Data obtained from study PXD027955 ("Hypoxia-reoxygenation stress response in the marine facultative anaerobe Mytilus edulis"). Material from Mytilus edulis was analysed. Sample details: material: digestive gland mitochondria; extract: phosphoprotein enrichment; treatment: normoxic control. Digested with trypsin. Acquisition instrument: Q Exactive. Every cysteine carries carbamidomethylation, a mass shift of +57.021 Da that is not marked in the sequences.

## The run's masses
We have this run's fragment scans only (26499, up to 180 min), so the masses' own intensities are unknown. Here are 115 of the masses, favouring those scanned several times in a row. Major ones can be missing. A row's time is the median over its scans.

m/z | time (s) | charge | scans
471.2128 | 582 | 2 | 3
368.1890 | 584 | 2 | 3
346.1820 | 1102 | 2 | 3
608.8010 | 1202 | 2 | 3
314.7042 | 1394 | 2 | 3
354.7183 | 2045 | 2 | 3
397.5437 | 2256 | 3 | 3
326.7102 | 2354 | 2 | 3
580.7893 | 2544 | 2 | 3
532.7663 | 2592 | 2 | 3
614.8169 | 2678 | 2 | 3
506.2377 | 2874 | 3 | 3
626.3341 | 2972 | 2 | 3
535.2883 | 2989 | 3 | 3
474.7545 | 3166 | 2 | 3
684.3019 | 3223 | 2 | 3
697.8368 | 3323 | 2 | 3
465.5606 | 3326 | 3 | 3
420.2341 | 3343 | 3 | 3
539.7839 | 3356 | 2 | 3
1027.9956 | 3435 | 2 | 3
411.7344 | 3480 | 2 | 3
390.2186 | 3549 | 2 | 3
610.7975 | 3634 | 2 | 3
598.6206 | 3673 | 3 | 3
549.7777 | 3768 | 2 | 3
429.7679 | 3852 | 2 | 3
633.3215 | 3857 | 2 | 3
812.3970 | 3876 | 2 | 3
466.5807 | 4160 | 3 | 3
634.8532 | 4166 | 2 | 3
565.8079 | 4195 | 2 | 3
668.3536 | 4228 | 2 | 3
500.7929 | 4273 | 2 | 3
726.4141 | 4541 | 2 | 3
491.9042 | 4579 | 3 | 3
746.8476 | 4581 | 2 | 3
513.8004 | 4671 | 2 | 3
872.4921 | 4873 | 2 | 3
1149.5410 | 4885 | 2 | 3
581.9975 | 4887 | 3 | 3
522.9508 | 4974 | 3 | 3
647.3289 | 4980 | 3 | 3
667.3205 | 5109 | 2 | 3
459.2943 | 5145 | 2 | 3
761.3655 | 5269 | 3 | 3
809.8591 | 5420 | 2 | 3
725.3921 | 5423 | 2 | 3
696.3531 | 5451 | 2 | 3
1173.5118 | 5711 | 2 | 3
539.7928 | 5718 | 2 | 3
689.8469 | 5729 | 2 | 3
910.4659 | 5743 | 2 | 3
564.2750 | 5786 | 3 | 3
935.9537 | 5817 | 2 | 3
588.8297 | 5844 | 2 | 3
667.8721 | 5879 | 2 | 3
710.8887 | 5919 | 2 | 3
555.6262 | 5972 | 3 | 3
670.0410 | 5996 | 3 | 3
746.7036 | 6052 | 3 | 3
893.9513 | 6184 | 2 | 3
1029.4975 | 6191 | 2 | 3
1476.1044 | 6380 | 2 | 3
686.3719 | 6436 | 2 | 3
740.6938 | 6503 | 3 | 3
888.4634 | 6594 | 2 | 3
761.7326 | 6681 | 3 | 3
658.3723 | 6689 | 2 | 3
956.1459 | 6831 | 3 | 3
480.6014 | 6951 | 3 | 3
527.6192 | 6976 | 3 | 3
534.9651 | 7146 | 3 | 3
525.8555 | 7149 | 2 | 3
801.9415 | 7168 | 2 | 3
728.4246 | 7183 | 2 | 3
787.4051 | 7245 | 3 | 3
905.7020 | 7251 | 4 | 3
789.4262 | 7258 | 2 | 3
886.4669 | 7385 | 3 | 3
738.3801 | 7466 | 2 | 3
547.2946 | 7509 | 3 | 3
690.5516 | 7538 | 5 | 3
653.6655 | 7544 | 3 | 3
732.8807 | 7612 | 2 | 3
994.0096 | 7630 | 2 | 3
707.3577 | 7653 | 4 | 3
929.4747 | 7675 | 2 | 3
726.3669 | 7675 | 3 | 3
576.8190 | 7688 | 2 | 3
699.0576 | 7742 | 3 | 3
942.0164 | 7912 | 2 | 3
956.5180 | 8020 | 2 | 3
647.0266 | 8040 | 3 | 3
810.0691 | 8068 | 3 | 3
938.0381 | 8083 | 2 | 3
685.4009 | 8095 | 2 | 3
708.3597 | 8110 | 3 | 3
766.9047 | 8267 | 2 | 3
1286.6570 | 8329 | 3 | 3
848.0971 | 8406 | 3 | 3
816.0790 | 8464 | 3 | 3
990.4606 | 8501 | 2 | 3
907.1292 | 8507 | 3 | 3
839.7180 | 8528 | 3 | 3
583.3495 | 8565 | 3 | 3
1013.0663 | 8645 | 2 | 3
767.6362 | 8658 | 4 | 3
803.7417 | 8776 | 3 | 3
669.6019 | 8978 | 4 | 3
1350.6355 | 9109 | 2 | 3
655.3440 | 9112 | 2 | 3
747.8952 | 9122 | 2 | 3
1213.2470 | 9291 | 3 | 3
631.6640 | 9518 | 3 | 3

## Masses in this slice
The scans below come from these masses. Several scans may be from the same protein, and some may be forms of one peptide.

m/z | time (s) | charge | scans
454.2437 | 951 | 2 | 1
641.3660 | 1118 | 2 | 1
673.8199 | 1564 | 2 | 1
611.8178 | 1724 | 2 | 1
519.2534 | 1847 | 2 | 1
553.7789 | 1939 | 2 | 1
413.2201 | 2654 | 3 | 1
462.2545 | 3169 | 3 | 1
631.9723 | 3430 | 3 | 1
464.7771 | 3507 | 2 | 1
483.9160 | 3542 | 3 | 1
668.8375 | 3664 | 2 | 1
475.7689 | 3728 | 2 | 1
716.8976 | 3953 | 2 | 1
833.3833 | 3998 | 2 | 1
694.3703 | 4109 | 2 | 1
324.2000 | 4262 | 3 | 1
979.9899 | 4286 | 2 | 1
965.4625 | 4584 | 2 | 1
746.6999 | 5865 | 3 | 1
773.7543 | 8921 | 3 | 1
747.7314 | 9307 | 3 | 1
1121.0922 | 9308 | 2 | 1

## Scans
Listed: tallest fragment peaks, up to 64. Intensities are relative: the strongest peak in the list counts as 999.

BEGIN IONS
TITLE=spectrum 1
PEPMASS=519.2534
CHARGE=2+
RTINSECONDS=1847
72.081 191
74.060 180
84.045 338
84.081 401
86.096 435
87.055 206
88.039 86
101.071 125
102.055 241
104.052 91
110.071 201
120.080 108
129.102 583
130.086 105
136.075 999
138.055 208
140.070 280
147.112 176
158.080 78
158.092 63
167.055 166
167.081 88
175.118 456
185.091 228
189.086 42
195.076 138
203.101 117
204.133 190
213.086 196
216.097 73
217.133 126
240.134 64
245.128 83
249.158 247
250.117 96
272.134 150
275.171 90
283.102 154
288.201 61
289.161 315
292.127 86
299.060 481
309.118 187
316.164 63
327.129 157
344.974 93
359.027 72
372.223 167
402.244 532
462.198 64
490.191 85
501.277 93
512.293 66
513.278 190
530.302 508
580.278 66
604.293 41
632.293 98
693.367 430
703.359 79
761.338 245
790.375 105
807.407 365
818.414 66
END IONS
Sequences that fit:
#1 ETNYQINR | 0.99
Annotation:
74.060  T immonium
84.045  E-18 immonium
86.096  L/I immonium
87.055  N immonium
101.071  Q immonium
102.055  a1
136.075  Y immonium
158.092  y1-17
175.118  y1
203.101  a2
213.086  b2-18
216.097  int(TN)
272.134  y2-17
289.161  y2
292.127  int(YQ)
327.129  b3-18
402.244  y3
490.191  b4-18
512.293  y4-18
513.278  y4-17
530.302  y4
693.367  y5
790.375  y6-17
807.407  y6

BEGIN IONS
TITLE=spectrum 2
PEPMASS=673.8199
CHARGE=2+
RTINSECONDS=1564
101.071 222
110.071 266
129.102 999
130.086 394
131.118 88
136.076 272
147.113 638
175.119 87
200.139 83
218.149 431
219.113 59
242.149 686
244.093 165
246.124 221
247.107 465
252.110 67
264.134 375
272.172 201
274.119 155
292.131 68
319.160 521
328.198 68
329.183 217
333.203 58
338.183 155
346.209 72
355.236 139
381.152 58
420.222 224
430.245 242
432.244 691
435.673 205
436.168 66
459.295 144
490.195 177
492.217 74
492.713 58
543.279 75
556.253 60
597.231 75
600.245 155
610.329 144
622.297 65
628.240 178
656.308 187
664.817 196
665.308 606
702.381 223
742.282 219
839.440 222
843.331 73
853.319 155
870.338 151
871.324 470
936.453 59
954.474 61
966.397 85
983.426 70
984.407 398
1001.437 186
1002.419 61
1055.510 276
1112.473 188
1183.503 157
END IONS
Sequences that fit:
#1 QYTDHNELQAK | 0.99
Annotation:
101.071  a1
110.071  H immonium
129.102  y1-18
130.086  y1-17
136.076  Y immonium
147.113  y1
200.139  y2-18
218.149  y2
242.149  int(LQ)
244.093  int(NE)
252.110  int(HN)
264.134  a2
274.119  b2-18
292.131  b2
328.198  y3-18
329.183  y3-17
346.209  y3
381.152  int(HNE)
420.222  y7(2+)
435.673  b7-18(2+)
436.168  b7-17(2+)
459.295  y4
490.195  b4-18
492.217  b8-18(2+)
492.713  b8-17(2+)
556.253  b9-18(2+)
628.240  b5-17
664.817  precursor-18(2+)
665.308  precursor-17(2+)
702.381  y6
742.282  b6-17
839.440  y7
870.338  b7-18
871.324  b7-17
936.453  y8-18
954.474  y8
983.426  b8-18
984.407  b8-17
1001.437  b8
1055.510  y9
1112.473  b9-17
1183.503  b10-17

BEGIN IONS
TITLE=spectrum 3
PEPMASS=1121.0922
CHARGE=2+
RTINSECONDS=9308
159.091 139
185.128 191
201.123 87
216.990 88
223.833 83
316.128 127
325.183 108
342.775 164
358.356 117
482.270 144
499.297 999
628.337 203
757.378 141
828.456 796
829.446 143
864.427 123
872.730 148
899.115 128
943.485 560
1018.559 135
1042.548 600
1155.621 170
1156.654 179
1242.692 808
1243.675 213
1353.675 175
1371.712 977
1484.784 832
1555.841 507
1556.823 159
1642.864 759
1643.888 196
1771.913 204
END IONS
Sequences that fit:
#1 LAVWESALESLVDSIEPINR | 0.99
Annotation:
159.091  W immonium
185.128  b2
201.123  int(SL)
316.128  int(WE)
482.270  y4-17
499.297  y4
628.337  y5
757.378  b7
828.456  y7
943.485  y8
1042.548  y9
1155.621  y10
1242.692  y11
1353.675  y12-18
1371.712  y12
1484.784  y13
1555.841  y14
1642.864  y15
1771.913  y16

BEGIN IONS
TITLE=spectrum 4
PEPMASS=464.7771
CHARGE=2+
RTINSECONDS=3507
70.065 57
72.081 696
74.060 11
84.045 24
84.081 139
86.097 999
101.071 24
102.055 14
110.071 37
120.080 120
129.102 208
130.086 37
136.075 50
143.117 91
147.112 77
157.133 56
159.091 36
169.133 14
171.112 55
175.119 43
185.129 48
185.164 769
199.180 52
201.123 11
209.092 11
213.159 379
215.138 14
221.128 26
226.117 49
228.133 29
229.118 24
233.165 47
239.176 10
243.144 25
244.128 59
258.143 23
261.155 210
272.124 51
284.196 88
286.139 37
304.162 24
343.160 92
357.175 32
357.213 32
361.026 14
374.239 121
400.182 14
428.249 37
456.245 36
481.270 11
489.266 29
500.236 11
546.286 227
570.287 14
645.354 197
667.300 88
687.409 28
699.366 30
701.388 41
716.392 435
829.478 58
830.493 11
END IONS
Sequences that fit:
#1 VLAVGDLNK | 0.99
Annotation:
72.081  V immonium
84.081  K-17 immonium
86.097  L/I immonium
129.102  y1-18
130.086  y1-17
143.117  int(AV-28)
147.112  y1
157.133  int(LA-28)
171.112  int(AV)
185.129  int(LA)
185.164  a2
201.123  int(DL-28)
213.159  b2
228.133  int(LN)
229.118  int(DL)
243.144  y2-18
244.128  y2-17
261.155  y2
272.124  int(VGD)
284.196  b3
286.139  int(GDL)
343.160  int(DLN)
357.213  y3-17
374.239  y3
400.182  int(GDLN)
489.266  y4
546.286  y5
645.354  y6
699.366  y7-17
716.392  y7
829.478  y8

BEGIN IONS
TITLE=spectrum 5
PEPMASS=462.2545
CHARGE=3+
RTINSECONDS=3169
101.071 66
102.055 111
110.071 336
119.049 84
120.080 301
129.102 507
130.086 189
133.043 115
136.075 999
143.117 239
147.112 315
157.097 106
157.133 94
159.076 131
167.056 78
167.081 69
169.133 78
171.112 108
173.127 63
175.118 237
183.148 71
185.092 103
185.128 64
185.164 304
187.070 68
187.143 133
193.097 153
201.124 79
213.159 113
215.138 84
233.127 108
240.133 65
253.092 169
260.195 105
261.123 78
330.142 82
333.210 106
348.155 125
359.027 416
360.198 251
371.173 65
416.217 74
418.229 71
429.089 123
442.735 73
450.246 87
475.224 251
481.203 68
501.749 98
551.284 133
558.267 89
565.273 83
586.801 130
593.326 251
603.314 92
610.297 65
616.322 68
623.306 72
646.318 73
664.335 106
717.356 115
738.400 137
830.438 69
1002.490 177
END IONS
Relative to scan 4, the neutral mass is about 456.20 Da heavier. The peaks in common include that scan's b2. Moved by the same mass: scan 4's y1 to 603.314 (y5 here), y2 to 717.356 (y6 here), y3 to 830.438 (y7 here), y5 to 1002.490 (y9 here).
Sequences that fit:
#1 VLAVGDLNKN[Deamidated]GQR | 0.99
Annotation:
101.071  Q immonium
175.118  y1
185.164  a2
213.159  b2
360.198  y3
475.224  y4
501.749  y9(2+)
551.284  y10(2+)
586.801  y11(2+)
603.314  y5
717.356  y6
830.438  y7
1002.490  y9

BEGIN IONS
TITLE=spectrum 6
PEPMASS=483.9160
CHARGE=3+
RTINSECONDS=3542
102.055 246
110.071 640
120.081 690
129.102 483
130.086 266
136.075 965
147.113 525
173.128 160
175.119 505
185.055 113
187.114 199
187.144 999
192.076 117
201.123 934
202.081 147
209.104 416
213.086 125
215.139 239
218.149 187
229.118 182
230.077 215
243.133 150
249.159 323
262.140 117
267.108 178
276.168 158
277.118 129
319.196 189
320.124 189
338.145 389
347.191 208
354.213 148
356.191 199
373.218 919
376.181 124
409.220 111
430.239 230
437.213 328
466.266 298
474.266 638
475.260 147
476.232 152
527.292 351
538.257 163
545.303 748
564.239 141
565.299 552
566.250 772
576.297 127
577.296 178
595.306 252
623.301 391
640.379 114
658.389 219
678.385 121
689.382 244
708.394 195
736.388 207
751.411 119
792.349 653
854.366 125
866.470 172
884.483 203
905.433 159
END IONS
Sequences that fit:
#1 DIAHEPELATPTR | 0.99
Annotation:
102.055  E immonium
110.071  H immonium
175.119  y1
187.114  y3(2+)
201.123  a2
209.104  int(AH)
215.139  int(EL-28)
229.118  b2
243.133  int(EL)
267.108  int(HE)
276.168  y2
338.145  int(AHE)
356.191  y3-17
373.218  y3
409.220  a4
437.213  b4
474.266  y4
527.292  y5-18
545.303  y5
566.250  b5
640.379  y6-18
658.389  y6
792.349  b7
866.470  y8-18
884.483  y8
905.433  b8

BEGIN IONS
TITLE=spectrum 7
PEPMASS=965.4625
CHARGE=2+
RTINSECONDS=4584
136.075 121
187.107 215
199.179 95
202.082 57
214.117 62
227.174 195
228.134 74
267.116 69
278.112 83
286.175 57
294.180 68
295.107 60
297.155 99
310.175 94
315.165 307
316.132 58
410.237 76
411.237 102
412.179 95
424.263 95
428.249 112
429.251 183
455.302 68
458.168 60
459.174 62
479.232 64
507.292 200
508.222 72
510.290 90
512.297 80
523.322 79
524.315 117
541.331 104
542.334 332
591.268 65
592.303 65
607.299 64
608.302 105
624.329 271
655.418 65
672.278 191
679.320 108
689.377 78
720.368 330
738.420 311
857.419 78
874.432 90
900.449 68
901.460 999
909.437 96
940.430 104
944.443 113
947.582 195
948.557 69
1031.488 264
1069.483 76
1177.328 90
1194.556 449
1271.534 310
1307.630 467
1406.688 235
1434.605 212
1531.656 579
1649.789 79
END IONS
Sequences that fit: none found

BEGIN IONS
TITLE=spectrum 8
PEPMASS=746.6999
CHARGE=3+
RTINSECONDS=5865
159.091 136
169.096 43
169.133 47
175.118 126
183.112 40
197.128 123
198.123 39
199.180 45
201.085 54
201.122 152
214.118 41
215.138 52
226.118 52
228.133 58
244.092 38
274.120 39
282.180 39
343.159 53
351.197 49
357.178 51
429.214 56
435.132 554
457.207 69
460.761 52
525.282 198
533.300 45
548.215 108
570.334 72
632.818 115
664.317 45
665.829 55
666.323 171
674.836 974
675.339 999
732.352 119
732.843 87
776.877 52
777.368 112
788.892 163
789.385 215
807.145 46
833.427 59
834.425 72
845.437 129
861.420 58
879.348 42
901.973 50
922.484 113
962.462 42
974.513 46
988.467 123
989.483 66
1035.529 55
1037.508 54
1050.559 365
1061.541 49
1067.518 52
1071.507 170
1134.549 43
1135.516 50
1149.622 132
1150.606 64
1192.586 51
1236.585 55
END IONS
Sequences that fit:
#1 EIAEEIGFVNTCTVEDVRR isolated at M+1 | 0.70
Annotation:
175.118  y1
215.138  a2
665.829  y11-18(2+)
666.323  y11-17(2+)
674.836  y11(2+)
675.339  y11(2+) M+1
776.877  y13(2+)
833.427  y14(2+)
962.462  y16(2+)

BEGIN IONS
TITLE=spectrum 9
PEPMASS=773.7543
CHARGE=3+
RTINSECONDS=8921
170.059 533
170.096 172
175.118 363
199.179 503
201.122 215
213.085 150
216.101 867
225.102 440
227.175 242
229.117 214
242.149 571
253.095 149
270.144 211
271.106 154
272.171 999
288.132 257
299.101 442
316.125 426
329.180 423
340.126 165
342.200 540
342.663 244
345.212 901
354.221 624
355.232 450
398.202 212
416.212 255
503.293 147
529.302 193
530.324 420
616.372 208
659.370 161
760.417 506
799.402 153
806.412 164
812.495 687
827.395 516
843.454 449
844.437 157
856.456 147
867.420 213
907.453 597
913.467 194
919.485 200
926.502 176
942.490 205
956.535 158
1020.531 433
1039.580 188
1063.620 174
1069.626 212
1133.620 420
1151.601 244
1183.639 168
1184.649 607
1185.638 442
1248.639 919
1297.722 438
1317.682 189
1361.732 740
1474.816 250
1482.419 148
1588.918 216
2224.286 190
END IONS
Sequences that fit:
#1 WESSLQLLIDLLM[Oxidation]TEGKPTK isolated at M+1 | 0.99
Annotation:
288.132  a2
316.125  b2
329.180  int(SLQ)
342.200  int(LID)
345.212  y3
355.232  int(LQL)
416.212  int(SSLQ)
530.324  y5
659.370  y6
760.417  y7
827.395  b7-17
843.454  y8-64
907.453  y8
956.535  y9-64
1020.531  y9
1069.626  y10-64
1133.620  y10
1184.649  y11-64
1248.639  y11
1361.732  y12
1474.816  y13

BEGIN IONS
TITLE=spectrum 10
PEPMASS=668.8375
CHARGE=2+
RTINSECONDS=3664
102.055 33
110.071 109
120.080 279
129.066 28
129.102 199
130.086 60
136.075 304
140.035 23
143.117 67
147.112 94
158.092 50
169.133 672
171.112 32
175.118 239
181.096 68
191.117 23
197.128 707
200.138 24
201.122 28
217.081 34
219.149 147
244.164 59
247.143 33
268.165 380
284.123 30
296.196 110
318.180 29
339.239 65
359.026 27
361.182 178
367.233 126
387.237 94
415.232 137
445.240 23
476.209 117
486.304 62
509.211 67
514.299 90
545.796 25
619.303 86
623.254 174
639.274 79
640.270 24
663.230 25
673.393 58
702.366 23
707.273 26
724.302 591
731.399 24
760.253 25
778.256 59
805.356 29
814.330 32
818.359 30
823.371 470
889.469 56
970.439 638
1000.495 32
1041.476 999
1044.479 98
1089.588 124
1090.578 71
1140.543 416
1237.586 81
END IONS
Sequences that fit:
#1 VPVAFVTNSCSR | 0.99
Annotation:
120.080  F immonium
143.117  int(VA-28)
158.092  y1-17
169.133  a2
171.112  int(VA)
175.118  y1
197.128  b2
201.122  int(VT)
219.149  int(FV-28)
247.143  int(FV)
268.165  int(PVA)
296.196  b3
318.180  int(VAF)
339.239  a4
367.233  b4
415.232  int(PVAF)
486.304  a5
509.211  y4
514.299  b5
619.303  y11(2+)
623.254  y5
707.273  y6-17
724.302  y6
805.356  y7-18
823.371  y7
970.439  y8
1041.476  y9
1140.543  y10
1237.586  y11

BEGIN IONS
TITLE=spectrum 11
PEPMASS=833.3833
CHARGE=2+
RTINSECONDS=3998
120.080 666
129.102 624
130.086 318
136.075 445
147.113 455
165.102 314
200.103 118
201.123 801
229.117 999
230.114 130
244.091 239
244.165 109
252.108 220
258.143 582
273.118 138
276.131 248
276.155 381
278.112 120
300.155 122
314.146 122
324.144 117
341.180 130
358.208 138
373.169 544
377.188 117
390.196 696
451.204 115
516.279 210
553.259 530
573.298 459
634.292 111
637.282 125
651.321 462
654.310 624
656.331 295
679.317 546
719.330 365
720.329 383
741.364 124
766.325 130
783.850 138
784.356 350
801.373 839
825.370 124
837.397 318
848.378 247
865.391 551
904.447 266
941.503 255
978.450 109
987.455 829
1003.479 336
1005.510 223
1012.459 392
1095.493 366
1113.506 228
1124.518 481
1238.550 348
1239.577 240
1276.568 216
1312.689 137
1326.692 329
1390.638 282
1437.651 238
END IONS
Sequences that fit:
#1 VEAQNHWFTYNEK | 0.99
Annotation:
120.080  F immonium
129.102  y1-18
130.086  y1-17
136.075  Y immonium
147.113  y1
200.103  int(AQ)
201.123  a2
229.117  b2
244.091  int(NE)
252.108  int(NH)
258.143  y2-18
276.155  y2
278.112  int(YN)
300.155  b3
314.146  int(AQN)
324.144  int(HW)
373.169  y3-17
390.196  y3
451.204  int(AQNH)
553.259  y4
637.282  y5-17
651.321  a6
654.310  y5
679.317  b6
719.330  y11(2+)
783.850  y12(2+)
784.356  y6-17
801.373  y6
837.397  a7
865.391  b7
987.455  y7
1012.459  b8
1095.493  b9-18
1113.506  b9
1124.518  y8
1238.550  y9
1276.568  b10
1437.651  y11

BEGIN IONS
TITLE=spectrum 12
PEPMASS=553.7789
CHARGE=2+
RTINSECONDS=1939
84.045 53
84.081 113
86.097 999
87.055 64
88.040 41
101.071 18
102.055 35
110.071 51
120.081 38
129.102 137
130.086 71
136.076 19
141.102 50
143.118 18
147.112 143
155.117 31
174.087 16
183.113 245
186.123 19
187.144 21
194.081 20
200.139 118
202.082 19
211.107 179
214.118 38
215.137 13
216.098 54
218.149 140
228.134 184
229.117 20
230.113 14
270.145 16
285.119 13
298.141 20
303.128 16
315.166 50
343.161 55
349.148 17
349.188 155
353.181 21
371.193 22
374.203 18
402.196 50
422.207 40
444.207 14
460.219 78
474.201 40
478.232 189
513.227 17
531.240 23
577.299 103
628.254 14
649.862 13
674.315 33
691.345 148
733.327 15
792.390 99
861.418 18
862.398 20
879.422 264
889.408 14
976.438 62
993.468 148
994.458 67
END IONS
Sequences that fit:
#1 LNSTNVEMAK | 0.99
Annotation:
84.045  E-18 immonium
84.081  K-17 immonium
86.097  L/I immonium
87.055  N immonium
102.055  E immonium
129.102  y1-18
130.086  y1-17
147.112  y1
174.087  int(NS-28)
186.123  int(NV-28)
200.139  a2
202.082  int(NS)
211.107  b2-17
214.118  int(NV)
216.098  int(TN)
218.149  y2
228.134  b2
229.117  int(VE)
285.119  int(NST-18)
298.141  b3-17
303.128  int(NST)
315.166  b3
343.161  int(NVE)
349.188  y3
402.196  int(STNV)
444.207  int(TNVE)
460.219  y4-18
474.201  int(NVEM)
478.232  y4
513.227  b5-17
577.299  y5
674.315  y6-17
691.345  y6
792.390  y7
861.418  y8-18
862.398  y8-17
879.422  y8
889.408  b8
976.438  y9-17
993.468  y9

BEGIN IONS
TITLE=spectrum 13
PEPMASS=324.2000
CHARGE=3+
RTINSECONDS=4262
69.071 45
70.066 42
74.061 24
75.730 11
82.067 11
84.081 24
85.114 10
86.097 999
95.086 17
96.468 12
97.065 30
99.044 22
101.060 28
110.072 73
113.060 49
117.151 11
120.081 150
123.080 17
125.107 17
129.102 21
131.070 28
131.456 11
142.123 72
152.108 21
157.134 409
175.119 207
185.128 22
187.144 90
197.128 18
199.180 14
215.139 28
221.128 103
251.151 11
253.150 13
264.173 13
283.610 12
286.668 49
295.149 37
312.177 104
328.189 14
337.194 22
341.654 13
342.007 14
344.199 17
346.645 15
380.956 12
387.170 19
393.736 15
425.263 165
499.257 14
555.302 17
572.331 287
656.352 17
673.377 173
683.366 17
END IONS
Sequences that fit:
#1 AILTFLHR | 0.99
Annotation:
74.061  T immonium
86.097  L/I immonium
110.072  H immonium
120.081  F immonium
157.134  a2
175.119  y1
185.128  b2
187.144  int(LT-28)
197.128  int(LT-18)
215.139  int(LT)
251.151  int(LH)
286.668  y4(2+)
295.149  y2-17
312.177  y2
328.189  y5-18(2+)
337.194  y5(2+)
393.736  y6(2+)
425.263  y3
555.302  y4-17
572.331  y4
656.352  y5-17
673.377  y5

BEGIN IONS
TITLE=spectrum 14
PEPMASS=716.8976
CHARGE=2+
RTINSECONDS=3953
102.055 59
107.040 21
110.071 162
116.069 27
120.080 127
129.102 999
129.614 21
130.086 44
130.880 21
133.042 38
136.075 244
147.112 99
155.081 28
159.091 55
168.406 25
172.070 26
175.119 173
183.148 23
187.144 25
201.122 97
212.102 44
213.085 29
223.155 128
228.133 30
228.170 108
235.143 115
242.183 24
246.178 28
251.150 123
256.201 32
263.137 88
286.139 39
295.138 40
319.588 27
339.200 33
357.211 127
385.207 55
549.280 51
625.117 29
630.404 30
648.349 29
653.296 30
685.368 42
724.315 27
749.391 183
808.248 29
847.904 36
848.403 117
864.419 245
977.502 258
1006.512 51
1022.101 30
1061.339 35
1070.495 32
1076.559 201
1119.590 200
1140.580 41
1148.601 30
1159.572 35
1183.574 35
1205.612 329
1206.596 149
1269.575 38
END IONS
Sequences that fit:
#1 VKEVIDTVTLCR | 0.99
Annotation:
102.055  E immonium
133.042  C(cam) immonium
175.119  y1
228.170  b2
339.200  b3-18
357.211  b3
549.280  y4
648.349  y5
749.391  y6
864.419  y7
977.502  y8
1076.559  y9
1205.612  y10

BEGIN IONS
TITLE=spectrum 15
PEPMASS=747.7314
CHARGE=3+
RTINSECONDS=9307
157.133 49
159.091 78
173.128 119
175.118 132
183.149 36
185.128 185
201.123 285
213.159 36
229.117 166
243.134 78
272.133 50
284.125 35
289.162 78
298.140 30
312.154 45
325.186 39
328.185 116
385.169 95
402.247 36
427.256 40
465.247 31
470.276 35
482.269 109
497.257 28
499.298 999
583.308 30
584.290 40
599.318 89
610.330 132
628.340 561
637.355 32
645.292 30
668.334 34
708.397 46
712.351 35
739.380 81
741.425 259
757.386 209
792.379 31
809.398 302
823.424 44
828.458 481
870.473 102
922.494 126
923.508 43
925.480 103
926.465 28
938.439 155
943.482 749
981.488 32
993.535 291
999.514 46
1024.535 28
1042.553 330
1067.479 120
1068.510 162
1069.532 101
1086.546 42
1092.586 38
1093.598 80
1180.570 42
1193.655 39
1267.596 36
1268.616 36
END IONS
Same neutral mass as scan 3, in a different charge state and at about the same time. Shared peaks include that scan's b2, b7, y4, y5, y7, y8 and y9.
Sequences that fit:
#1 LAVWESALESLVDSIEPINR | 0.99
Annotation:
157.133  a2
159.091  W immonium
173.128  int(SL-28)
175.118  y1
185.128  b2
201.123  int(SL)
213.159  int(LV)
243.134  int(LE)
272.133  y2-17
289.162  y2
325.186  int(PIN)
328.185  int(LVD)
402.247  y3
470.276  b4
482.269  y4-17
499.298  y4
599.318  b5
610.330  y5-18
628.340  y5
668.334  b6-18
739.380  b7-18
741.425  y6
757.386  b7
828.458  y7
870.473  b8
925.480  y8-18
926.465  y8-17
943.482  y8
999.514  b9
1024.535  y9-18
1042.553  y9
1086.546  b10

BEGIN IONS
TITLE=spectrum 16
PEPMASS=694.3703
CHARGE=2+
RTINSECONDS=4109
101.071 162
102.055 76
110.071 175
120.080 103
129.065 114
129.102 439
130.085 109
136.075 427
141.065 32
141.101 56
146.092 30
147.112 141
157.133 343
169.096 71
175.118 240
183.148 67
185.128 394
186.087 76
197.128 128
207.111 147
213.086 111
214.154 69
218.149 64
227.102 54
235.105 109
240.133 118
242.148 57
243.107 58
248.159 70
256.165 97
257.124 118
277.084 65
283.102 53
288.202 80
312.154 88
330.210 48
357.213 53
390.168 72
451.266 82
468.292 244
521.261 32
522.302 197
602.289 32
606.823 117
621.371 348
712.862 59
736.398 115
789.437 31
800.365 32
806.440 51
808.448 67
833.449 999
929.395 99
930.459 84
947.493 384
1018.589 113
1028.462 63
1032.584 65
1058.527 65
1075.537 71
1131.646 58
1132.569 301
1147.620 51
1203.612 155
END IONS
Sequences that fit:
#1 ALAGQNPDVAYLR | 0.99
Annotation:
101.071  Q immonium
129.065  int(AG)
136.075  Y immonium
157.133  a2
175.118  y1
185.128  b2
186.087  int(GQ)
207.111  int(AY-28)
213.086  int(PD)
235.105  int(AY)
242.148  int(LAG)
243.107  int(QN)
256.165  b3
257.124  int(AGQ)
288.202  y2
312.154  int(PDV)
451.266  y3
522.302  y4
621.371  y5
736.398  y6
833.449  y7
930.459  y8-17
947.493  y8
1058.527  y9-17
1132.569  y10
1203.612  y11

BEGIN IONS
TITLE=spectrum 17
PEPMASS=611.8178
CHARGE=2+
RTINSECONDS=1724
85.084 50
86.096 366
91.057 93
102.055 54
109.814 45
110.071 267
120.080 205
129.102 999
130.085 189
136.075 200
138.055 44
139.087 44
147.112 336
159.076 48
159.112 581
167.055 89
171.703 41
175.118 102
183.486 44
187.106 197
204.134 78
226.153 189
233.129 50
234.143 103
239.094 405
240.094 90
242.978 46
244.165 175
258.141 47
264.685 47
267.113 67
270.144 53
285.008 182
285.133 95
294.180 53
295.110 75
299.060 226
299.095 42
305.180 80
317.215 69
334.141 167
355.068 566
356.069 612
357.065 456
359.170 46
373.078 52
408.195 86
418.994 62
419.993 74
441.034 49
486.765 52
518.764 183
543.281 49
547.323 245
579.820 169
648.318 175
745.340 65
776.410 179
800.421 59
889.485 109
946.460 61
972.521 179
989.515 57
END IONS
Sequences that fit:
#1 SVM[Oxidation]IKDEVASK | 0.99
Annotation:
86.096  L/I immonium
102.055  E immonium
129.102  y1-18
130.085  y1-17
147.112  y1
159.112  a2
187.106  b2
234.143  y2
258.141  y5-18(2+)
270.144  b3-64
305.180  y3
334.141  b3
486.765  y9-64(2+)
518.764  y9(2+)
579.820  precursor-64(2+)
648.318  y6
776.410  y7
889.485  y8

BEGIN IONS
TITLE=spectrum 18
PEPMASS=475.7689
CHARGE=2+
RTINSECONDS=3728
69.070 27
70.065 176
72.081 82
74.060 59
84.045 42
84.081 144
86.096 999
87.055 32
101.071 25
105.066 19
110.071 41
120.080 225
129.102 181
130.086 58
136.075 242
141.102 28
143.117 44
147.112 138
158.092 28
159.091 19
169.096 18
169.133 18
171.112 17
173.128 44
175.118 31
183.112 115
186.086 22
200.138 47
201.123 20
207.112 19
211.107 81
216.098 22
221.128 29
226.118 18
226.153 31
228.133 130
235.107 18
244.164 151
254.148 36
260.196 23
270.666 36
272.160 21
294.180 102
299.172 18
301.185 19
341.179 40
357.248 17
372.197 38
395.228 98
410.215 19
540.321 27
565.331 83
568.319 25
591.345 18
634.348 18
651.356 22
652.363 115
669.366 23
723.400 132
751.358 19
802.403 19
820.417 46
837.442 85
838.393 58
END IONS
Sequences that fit:
#1 LNASGLTFK | 0.99
Annotation:
74.060  T immonium
84.081  K-17 immonium
86.096  L/I immonium
87.055  N immonium
120.080  F immonium
129.102  y1-18
130.086  y1-17
143.117  int(GL-28)
147.112  y1
158.092  int(NA-28)
171.112  int(GL)
186.086  int(NA)
200.138  a2
211.107  b2-17
216.098  int(ASG)
228.133  b2
254.148  int(GLT-18)
272.160  int(GLT)
294.180  y2
299.172  b3
395.228  y3
565.331  y5
634.348  y6-18
652.363  y6
723.400  y7
820.417  y8-17
837.442  y8

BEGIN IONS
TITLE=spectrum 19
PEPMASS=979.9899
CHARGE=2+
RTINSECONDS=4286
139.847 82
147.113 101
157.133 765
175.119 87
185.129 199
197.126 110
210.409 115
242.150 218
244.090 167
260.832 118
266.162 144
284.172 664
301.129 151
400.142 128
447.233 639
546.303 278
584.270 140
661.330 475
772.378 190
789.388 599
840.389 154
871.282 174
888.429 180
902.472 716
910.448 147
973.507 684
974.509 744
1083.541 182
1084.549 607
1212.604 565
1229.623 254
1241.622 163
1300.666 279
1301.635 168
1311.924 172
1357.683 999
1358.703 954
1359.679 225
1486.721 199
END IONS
Sequences that fit:
#1 AIGSGSEGAQQALQDVYHK | 0.90
Annotation:
147.113  y1
157.133  a2
185.129  b2
242.150  b3
244.090  int(QD)
266.162  y2-18
284.172  y2
301.129  int(YH)
447.233  y3
546.303  y4
584.270  b7-18
661.330  y5
789.388  y6
840.389  b10-18
902.472  y7
973.507  y8
974.509  y8 M+1
1084.549  y9-17
1212.604  y10-17
1229.623  y10
1300.666  y11
1357.683  y12
1486.721  y13

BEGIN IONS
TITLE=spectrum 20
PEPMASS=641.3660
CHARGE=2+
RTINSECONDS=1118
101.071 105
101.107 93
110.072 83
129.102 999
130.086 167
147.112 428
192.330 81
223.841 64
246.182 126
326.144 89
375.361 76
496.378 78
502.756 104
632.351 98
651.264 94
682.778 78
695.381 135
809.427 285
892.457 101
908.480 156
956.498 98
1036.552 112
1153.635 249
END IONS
Sequences that fit:
#1 KPNNLQNVQVK | 0.99
Annotation:
101.071  Q immonium
101.107  a1
129.102  y1-18
130.086  y1-17
147.112  y1
246.182  y2
326.144  int(PNN)
695.381  b6
809.427  b7
908.480  b8
1036.552  b9
1153.635  y10

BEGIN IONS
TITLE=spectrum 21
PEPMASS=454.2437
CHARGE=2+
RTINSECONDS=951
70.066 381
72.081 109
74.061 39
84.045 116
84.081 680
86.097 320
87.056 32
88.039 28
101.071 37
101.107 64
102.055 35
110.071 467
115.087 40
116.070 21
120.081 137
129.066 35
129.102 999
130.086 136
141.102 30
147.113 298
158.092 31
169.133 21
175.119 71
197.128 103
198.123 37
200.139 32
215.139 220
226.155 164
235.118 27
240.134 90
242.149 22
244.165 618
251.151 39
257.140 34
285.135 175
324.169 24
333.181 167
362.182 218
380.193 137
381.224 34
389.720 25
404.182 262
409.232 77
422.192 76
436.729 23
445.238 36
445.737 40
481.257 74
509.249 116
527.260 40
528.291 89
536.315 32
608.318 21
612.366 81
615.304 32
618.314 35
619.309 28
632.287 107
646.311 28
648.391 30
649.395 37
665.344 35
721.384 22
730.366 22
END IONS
Sequences that fit:
#1 ELHFHPK | 0.99
Annotation:
70.066  P immonium
84.045  E-18 immonium
84.081  K-17 immonium
86.097  L/I immonium
101.107  K immonium
102.055  a1
110.071  H immonium
120.081  F immonium
129.102  y1-18
130.086  y1-17
147.113  y1
215.139  a2
226.155  y2-18
235.118  int(HP)
244.165  y2
251.151  int(LH)
257.140  int(HF-28)
285.135  int(HF)
333.181  y5(2+)
362.182  b3-18
380.193  b3
381.224  y3
389.720  y6(2+)
422.192  int(HFH)
445.238  precursor-18(2+)
445.737  precursor-18(2+) M+1
509.249  b4-18
527.260  b4
528.291  y4
646.311  b5-18
665.344  y5

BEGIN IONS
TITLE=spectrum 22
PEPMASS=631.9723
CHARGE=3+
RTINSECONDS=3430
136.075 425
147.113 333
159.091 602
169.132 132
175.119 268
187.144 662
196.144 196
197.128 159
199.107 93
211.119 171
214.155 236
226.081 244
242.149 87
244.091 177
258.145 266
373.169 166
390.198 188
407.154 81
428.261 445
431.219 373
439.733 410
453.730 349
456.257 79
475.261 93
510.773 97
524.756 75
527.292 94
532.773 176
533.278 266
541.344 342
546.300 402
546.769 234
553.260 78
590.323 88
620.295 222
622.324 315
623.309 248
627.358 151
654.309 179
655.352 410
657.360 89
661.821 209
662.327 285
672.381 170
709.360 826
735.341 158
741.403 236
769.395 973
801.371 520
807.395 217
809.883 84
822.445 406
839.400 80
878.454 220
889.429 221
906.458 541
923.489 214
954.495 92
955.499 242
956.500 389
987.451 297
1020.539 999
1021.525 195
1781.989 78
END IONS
Sequences that fit:
#1 ARVEAQNHWFTYNEK isolated at M+1 | 0.99
Annotation:
136.075  Y immonium
147.113  y1
159.091  W immonium
211.119  b2-17
258.145  y2-18
373.169  y3-17
390.198  y3
407.154  int(YNE)
428.261  a4
453.730  b8(2+)
456.257  b4
527.292  b5
546.769  b9(2+)
553.260  y4
627.358  a6
654.309  y5
655.352  b6
661.821  b11-18(2+)
662.327  b11-18(2+) M+1
741.403  a7
769.395  b7
801.371  y6
878.454  a8
889.429  b8-17
906.458  b8
987.451  y7

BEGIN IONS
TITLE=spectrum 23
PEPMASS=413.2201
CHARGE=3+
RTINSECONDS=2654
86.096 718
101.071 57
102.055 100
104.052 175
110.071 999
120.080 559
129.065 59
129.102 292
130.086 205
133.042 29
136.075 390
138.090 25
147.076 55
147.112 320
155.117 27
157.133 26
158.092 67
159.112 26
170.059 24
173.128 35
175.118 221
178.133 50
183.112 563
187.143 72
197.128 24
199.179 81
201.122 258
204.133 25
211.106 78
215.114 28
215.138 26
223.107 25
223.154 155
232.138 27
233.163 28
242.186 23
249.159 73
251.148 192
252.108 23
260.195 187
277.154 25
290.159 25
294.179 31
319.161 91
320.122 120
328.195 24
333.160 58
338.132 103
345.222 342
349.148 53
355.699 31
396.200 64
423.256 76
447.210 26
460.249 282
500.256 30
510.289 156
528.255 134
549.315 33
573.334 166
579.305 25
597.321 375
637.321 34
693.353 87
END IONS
Sequences that fit:
#1 HLYNHLDIGR | 0.99
Annotation:
86.096  L/I immonium
110.071  H immonium
136.075  Y immonium
158.092  y1-17
175.118  y1
215.114  y2-17
223.154  a2
232.138  y2
249.159  int(LY-28)
251.148  b2
252.108  int(NH)
277.154  int(LY)
328.195  y3-17
333.160  b5(2+)
345.222  y3
355.699  y6(2+)
396.200  b3-18
447.210  b7(2+)
460.249  y4
500.256  a4
528.255  b4
573.334  y5

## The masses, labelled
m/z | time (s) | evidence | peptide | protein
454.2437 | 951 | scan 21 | ELHFHPK | pyruvate carboxylase (A0A8S3RTJ0)
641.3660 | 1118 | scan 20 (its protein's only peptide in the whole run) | KPNNLQNVQVK | Uncharacterized protein (A0A8S3UAB0) (rests on one peptide)
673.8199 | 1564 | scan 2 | QYTDHNELQAK | Uncharacterized protein (A0A8S3QVE1)
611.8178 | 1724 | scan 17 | SVM[Oxidation]IKDEVASK | pyruvate carboxylase (A0A8S3RTJ0)
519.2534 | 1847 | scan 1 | ETNYQINR | Sulfotransferase domain-containing protein (A0A8S3R715)
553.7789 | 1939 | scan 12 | LNSTNVEMAK | Proteasome subunit alpha type (A0A8S3PV36)
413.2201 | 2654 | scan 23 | HLYNHLDIGR | RMND1 (A0A8S3UWY1)
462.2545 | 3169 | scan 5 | VLAVGDLNKN[Deamidated]GQR | pyruvate carboxylase (A0A8S3RTJ0)
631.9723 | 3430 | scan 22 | ARVEAQNHWFTYNEK isolated at M+1 | Proteasome subunit alpha type (A0A8S3PV36)
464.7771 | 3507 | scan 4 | VLAVGDLNK | pyruvate carboxylase (A0A8S3RTJ0)
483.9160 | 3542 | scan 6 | DIAHEPELATPTR | Haloacid dehalogenase-like hydrolase domain-containing 5 (A0A8S3VKH6)
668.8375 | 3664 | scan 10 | VPVAFVTNSCSR | Haloacid dehalogenase-like hydrolase domain-containing 5 (A0A8S3VKH6)
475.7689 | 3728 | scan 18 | LNASGLTFK | Sulfotransferase domain-containing protein (A0A8S3R715)
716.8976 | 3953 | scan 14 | VKEVIDTVTLCR | non-specific serine/threonine protein kinase (A0A8S3SA43)
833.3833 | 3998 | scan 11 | VEAQNHWFTYNEK | Proteasome subunit alpha type (A0A8S3PV36)
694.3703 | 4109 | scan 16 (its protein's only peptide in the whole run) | ALAGQNPDVAYLR | VPS4 (A0A8S3QQH7) (rests on one peptide)
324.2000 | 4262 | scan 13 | AILTFLHR | RMND1 (A0A8S3UWY1)
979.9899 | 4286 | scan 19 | AIGSGSEGAQQALQDVYHK | Proteasome subunit alpha type (A0A8S3PV36)
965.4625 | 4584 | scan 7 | not assigned | -
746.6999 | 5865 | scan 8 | EIAEEIGFVNTCTVEDVRR isolated at M+1 (uncertain) | Haloacid dehalogenase-like hydrolase domain-containing 5 (A0A8S3VKH6), if the peptide is right
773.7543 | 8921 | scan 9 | WESSLQLLIDLLM[Oxidation]TEGKPTK isolated at M+1 | Haloacid dehalogenase-like hydrolase domain-containing 5 (A0A8S3VKH6)
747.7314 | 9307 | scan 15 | LAVWESALESLVDSIEPINR | RMND1 (A0A8S3UWY1)
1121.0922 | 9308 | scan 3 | LAVWESALESLVDSIEPINR | RMND1 (A0A8S3UWY1)

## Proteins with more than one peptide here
- Scans 1 and 18: 2 peptides of Sulfotransferase domain-containing protein (MEDL_15578, A0A8S3R715). These scans cover residues 377-384 and 390-398 of its 420 residues.
- Scans 3, 13, 15 and 23: 3 peptides of RMND1 (MEDL_59039, A0A8S3UWY1). These scans cover residues 196-203, 268-287 and 342-351 of its 431 residues.
- Scans 4, 5, 17 and 21: 4 peptides of pyruvate carboxylase (MEDL_25754, A0A8S3RTJ0). These scans cover residues 1117-1129 and 1141-1158 of its 1237 residues.
- Scans 6, 9 and 10: 3 peptides of Haloacid dehalogenase-like hydrolase domain-containing 5 (MEDL_65606, A0A8S3VKH6). These scans cover residues 75-86, 195-214 and 395-407 of its 429 residues. Scan 8 may belong here too.
- Scans 11, 12, 19 and 22: 4 peptides of Proteasome subunit alpha type (MEDL_2383, A0A8S3PV36). These scans cover residues 76-90, 153-171 and 194-203 of its 225 residues.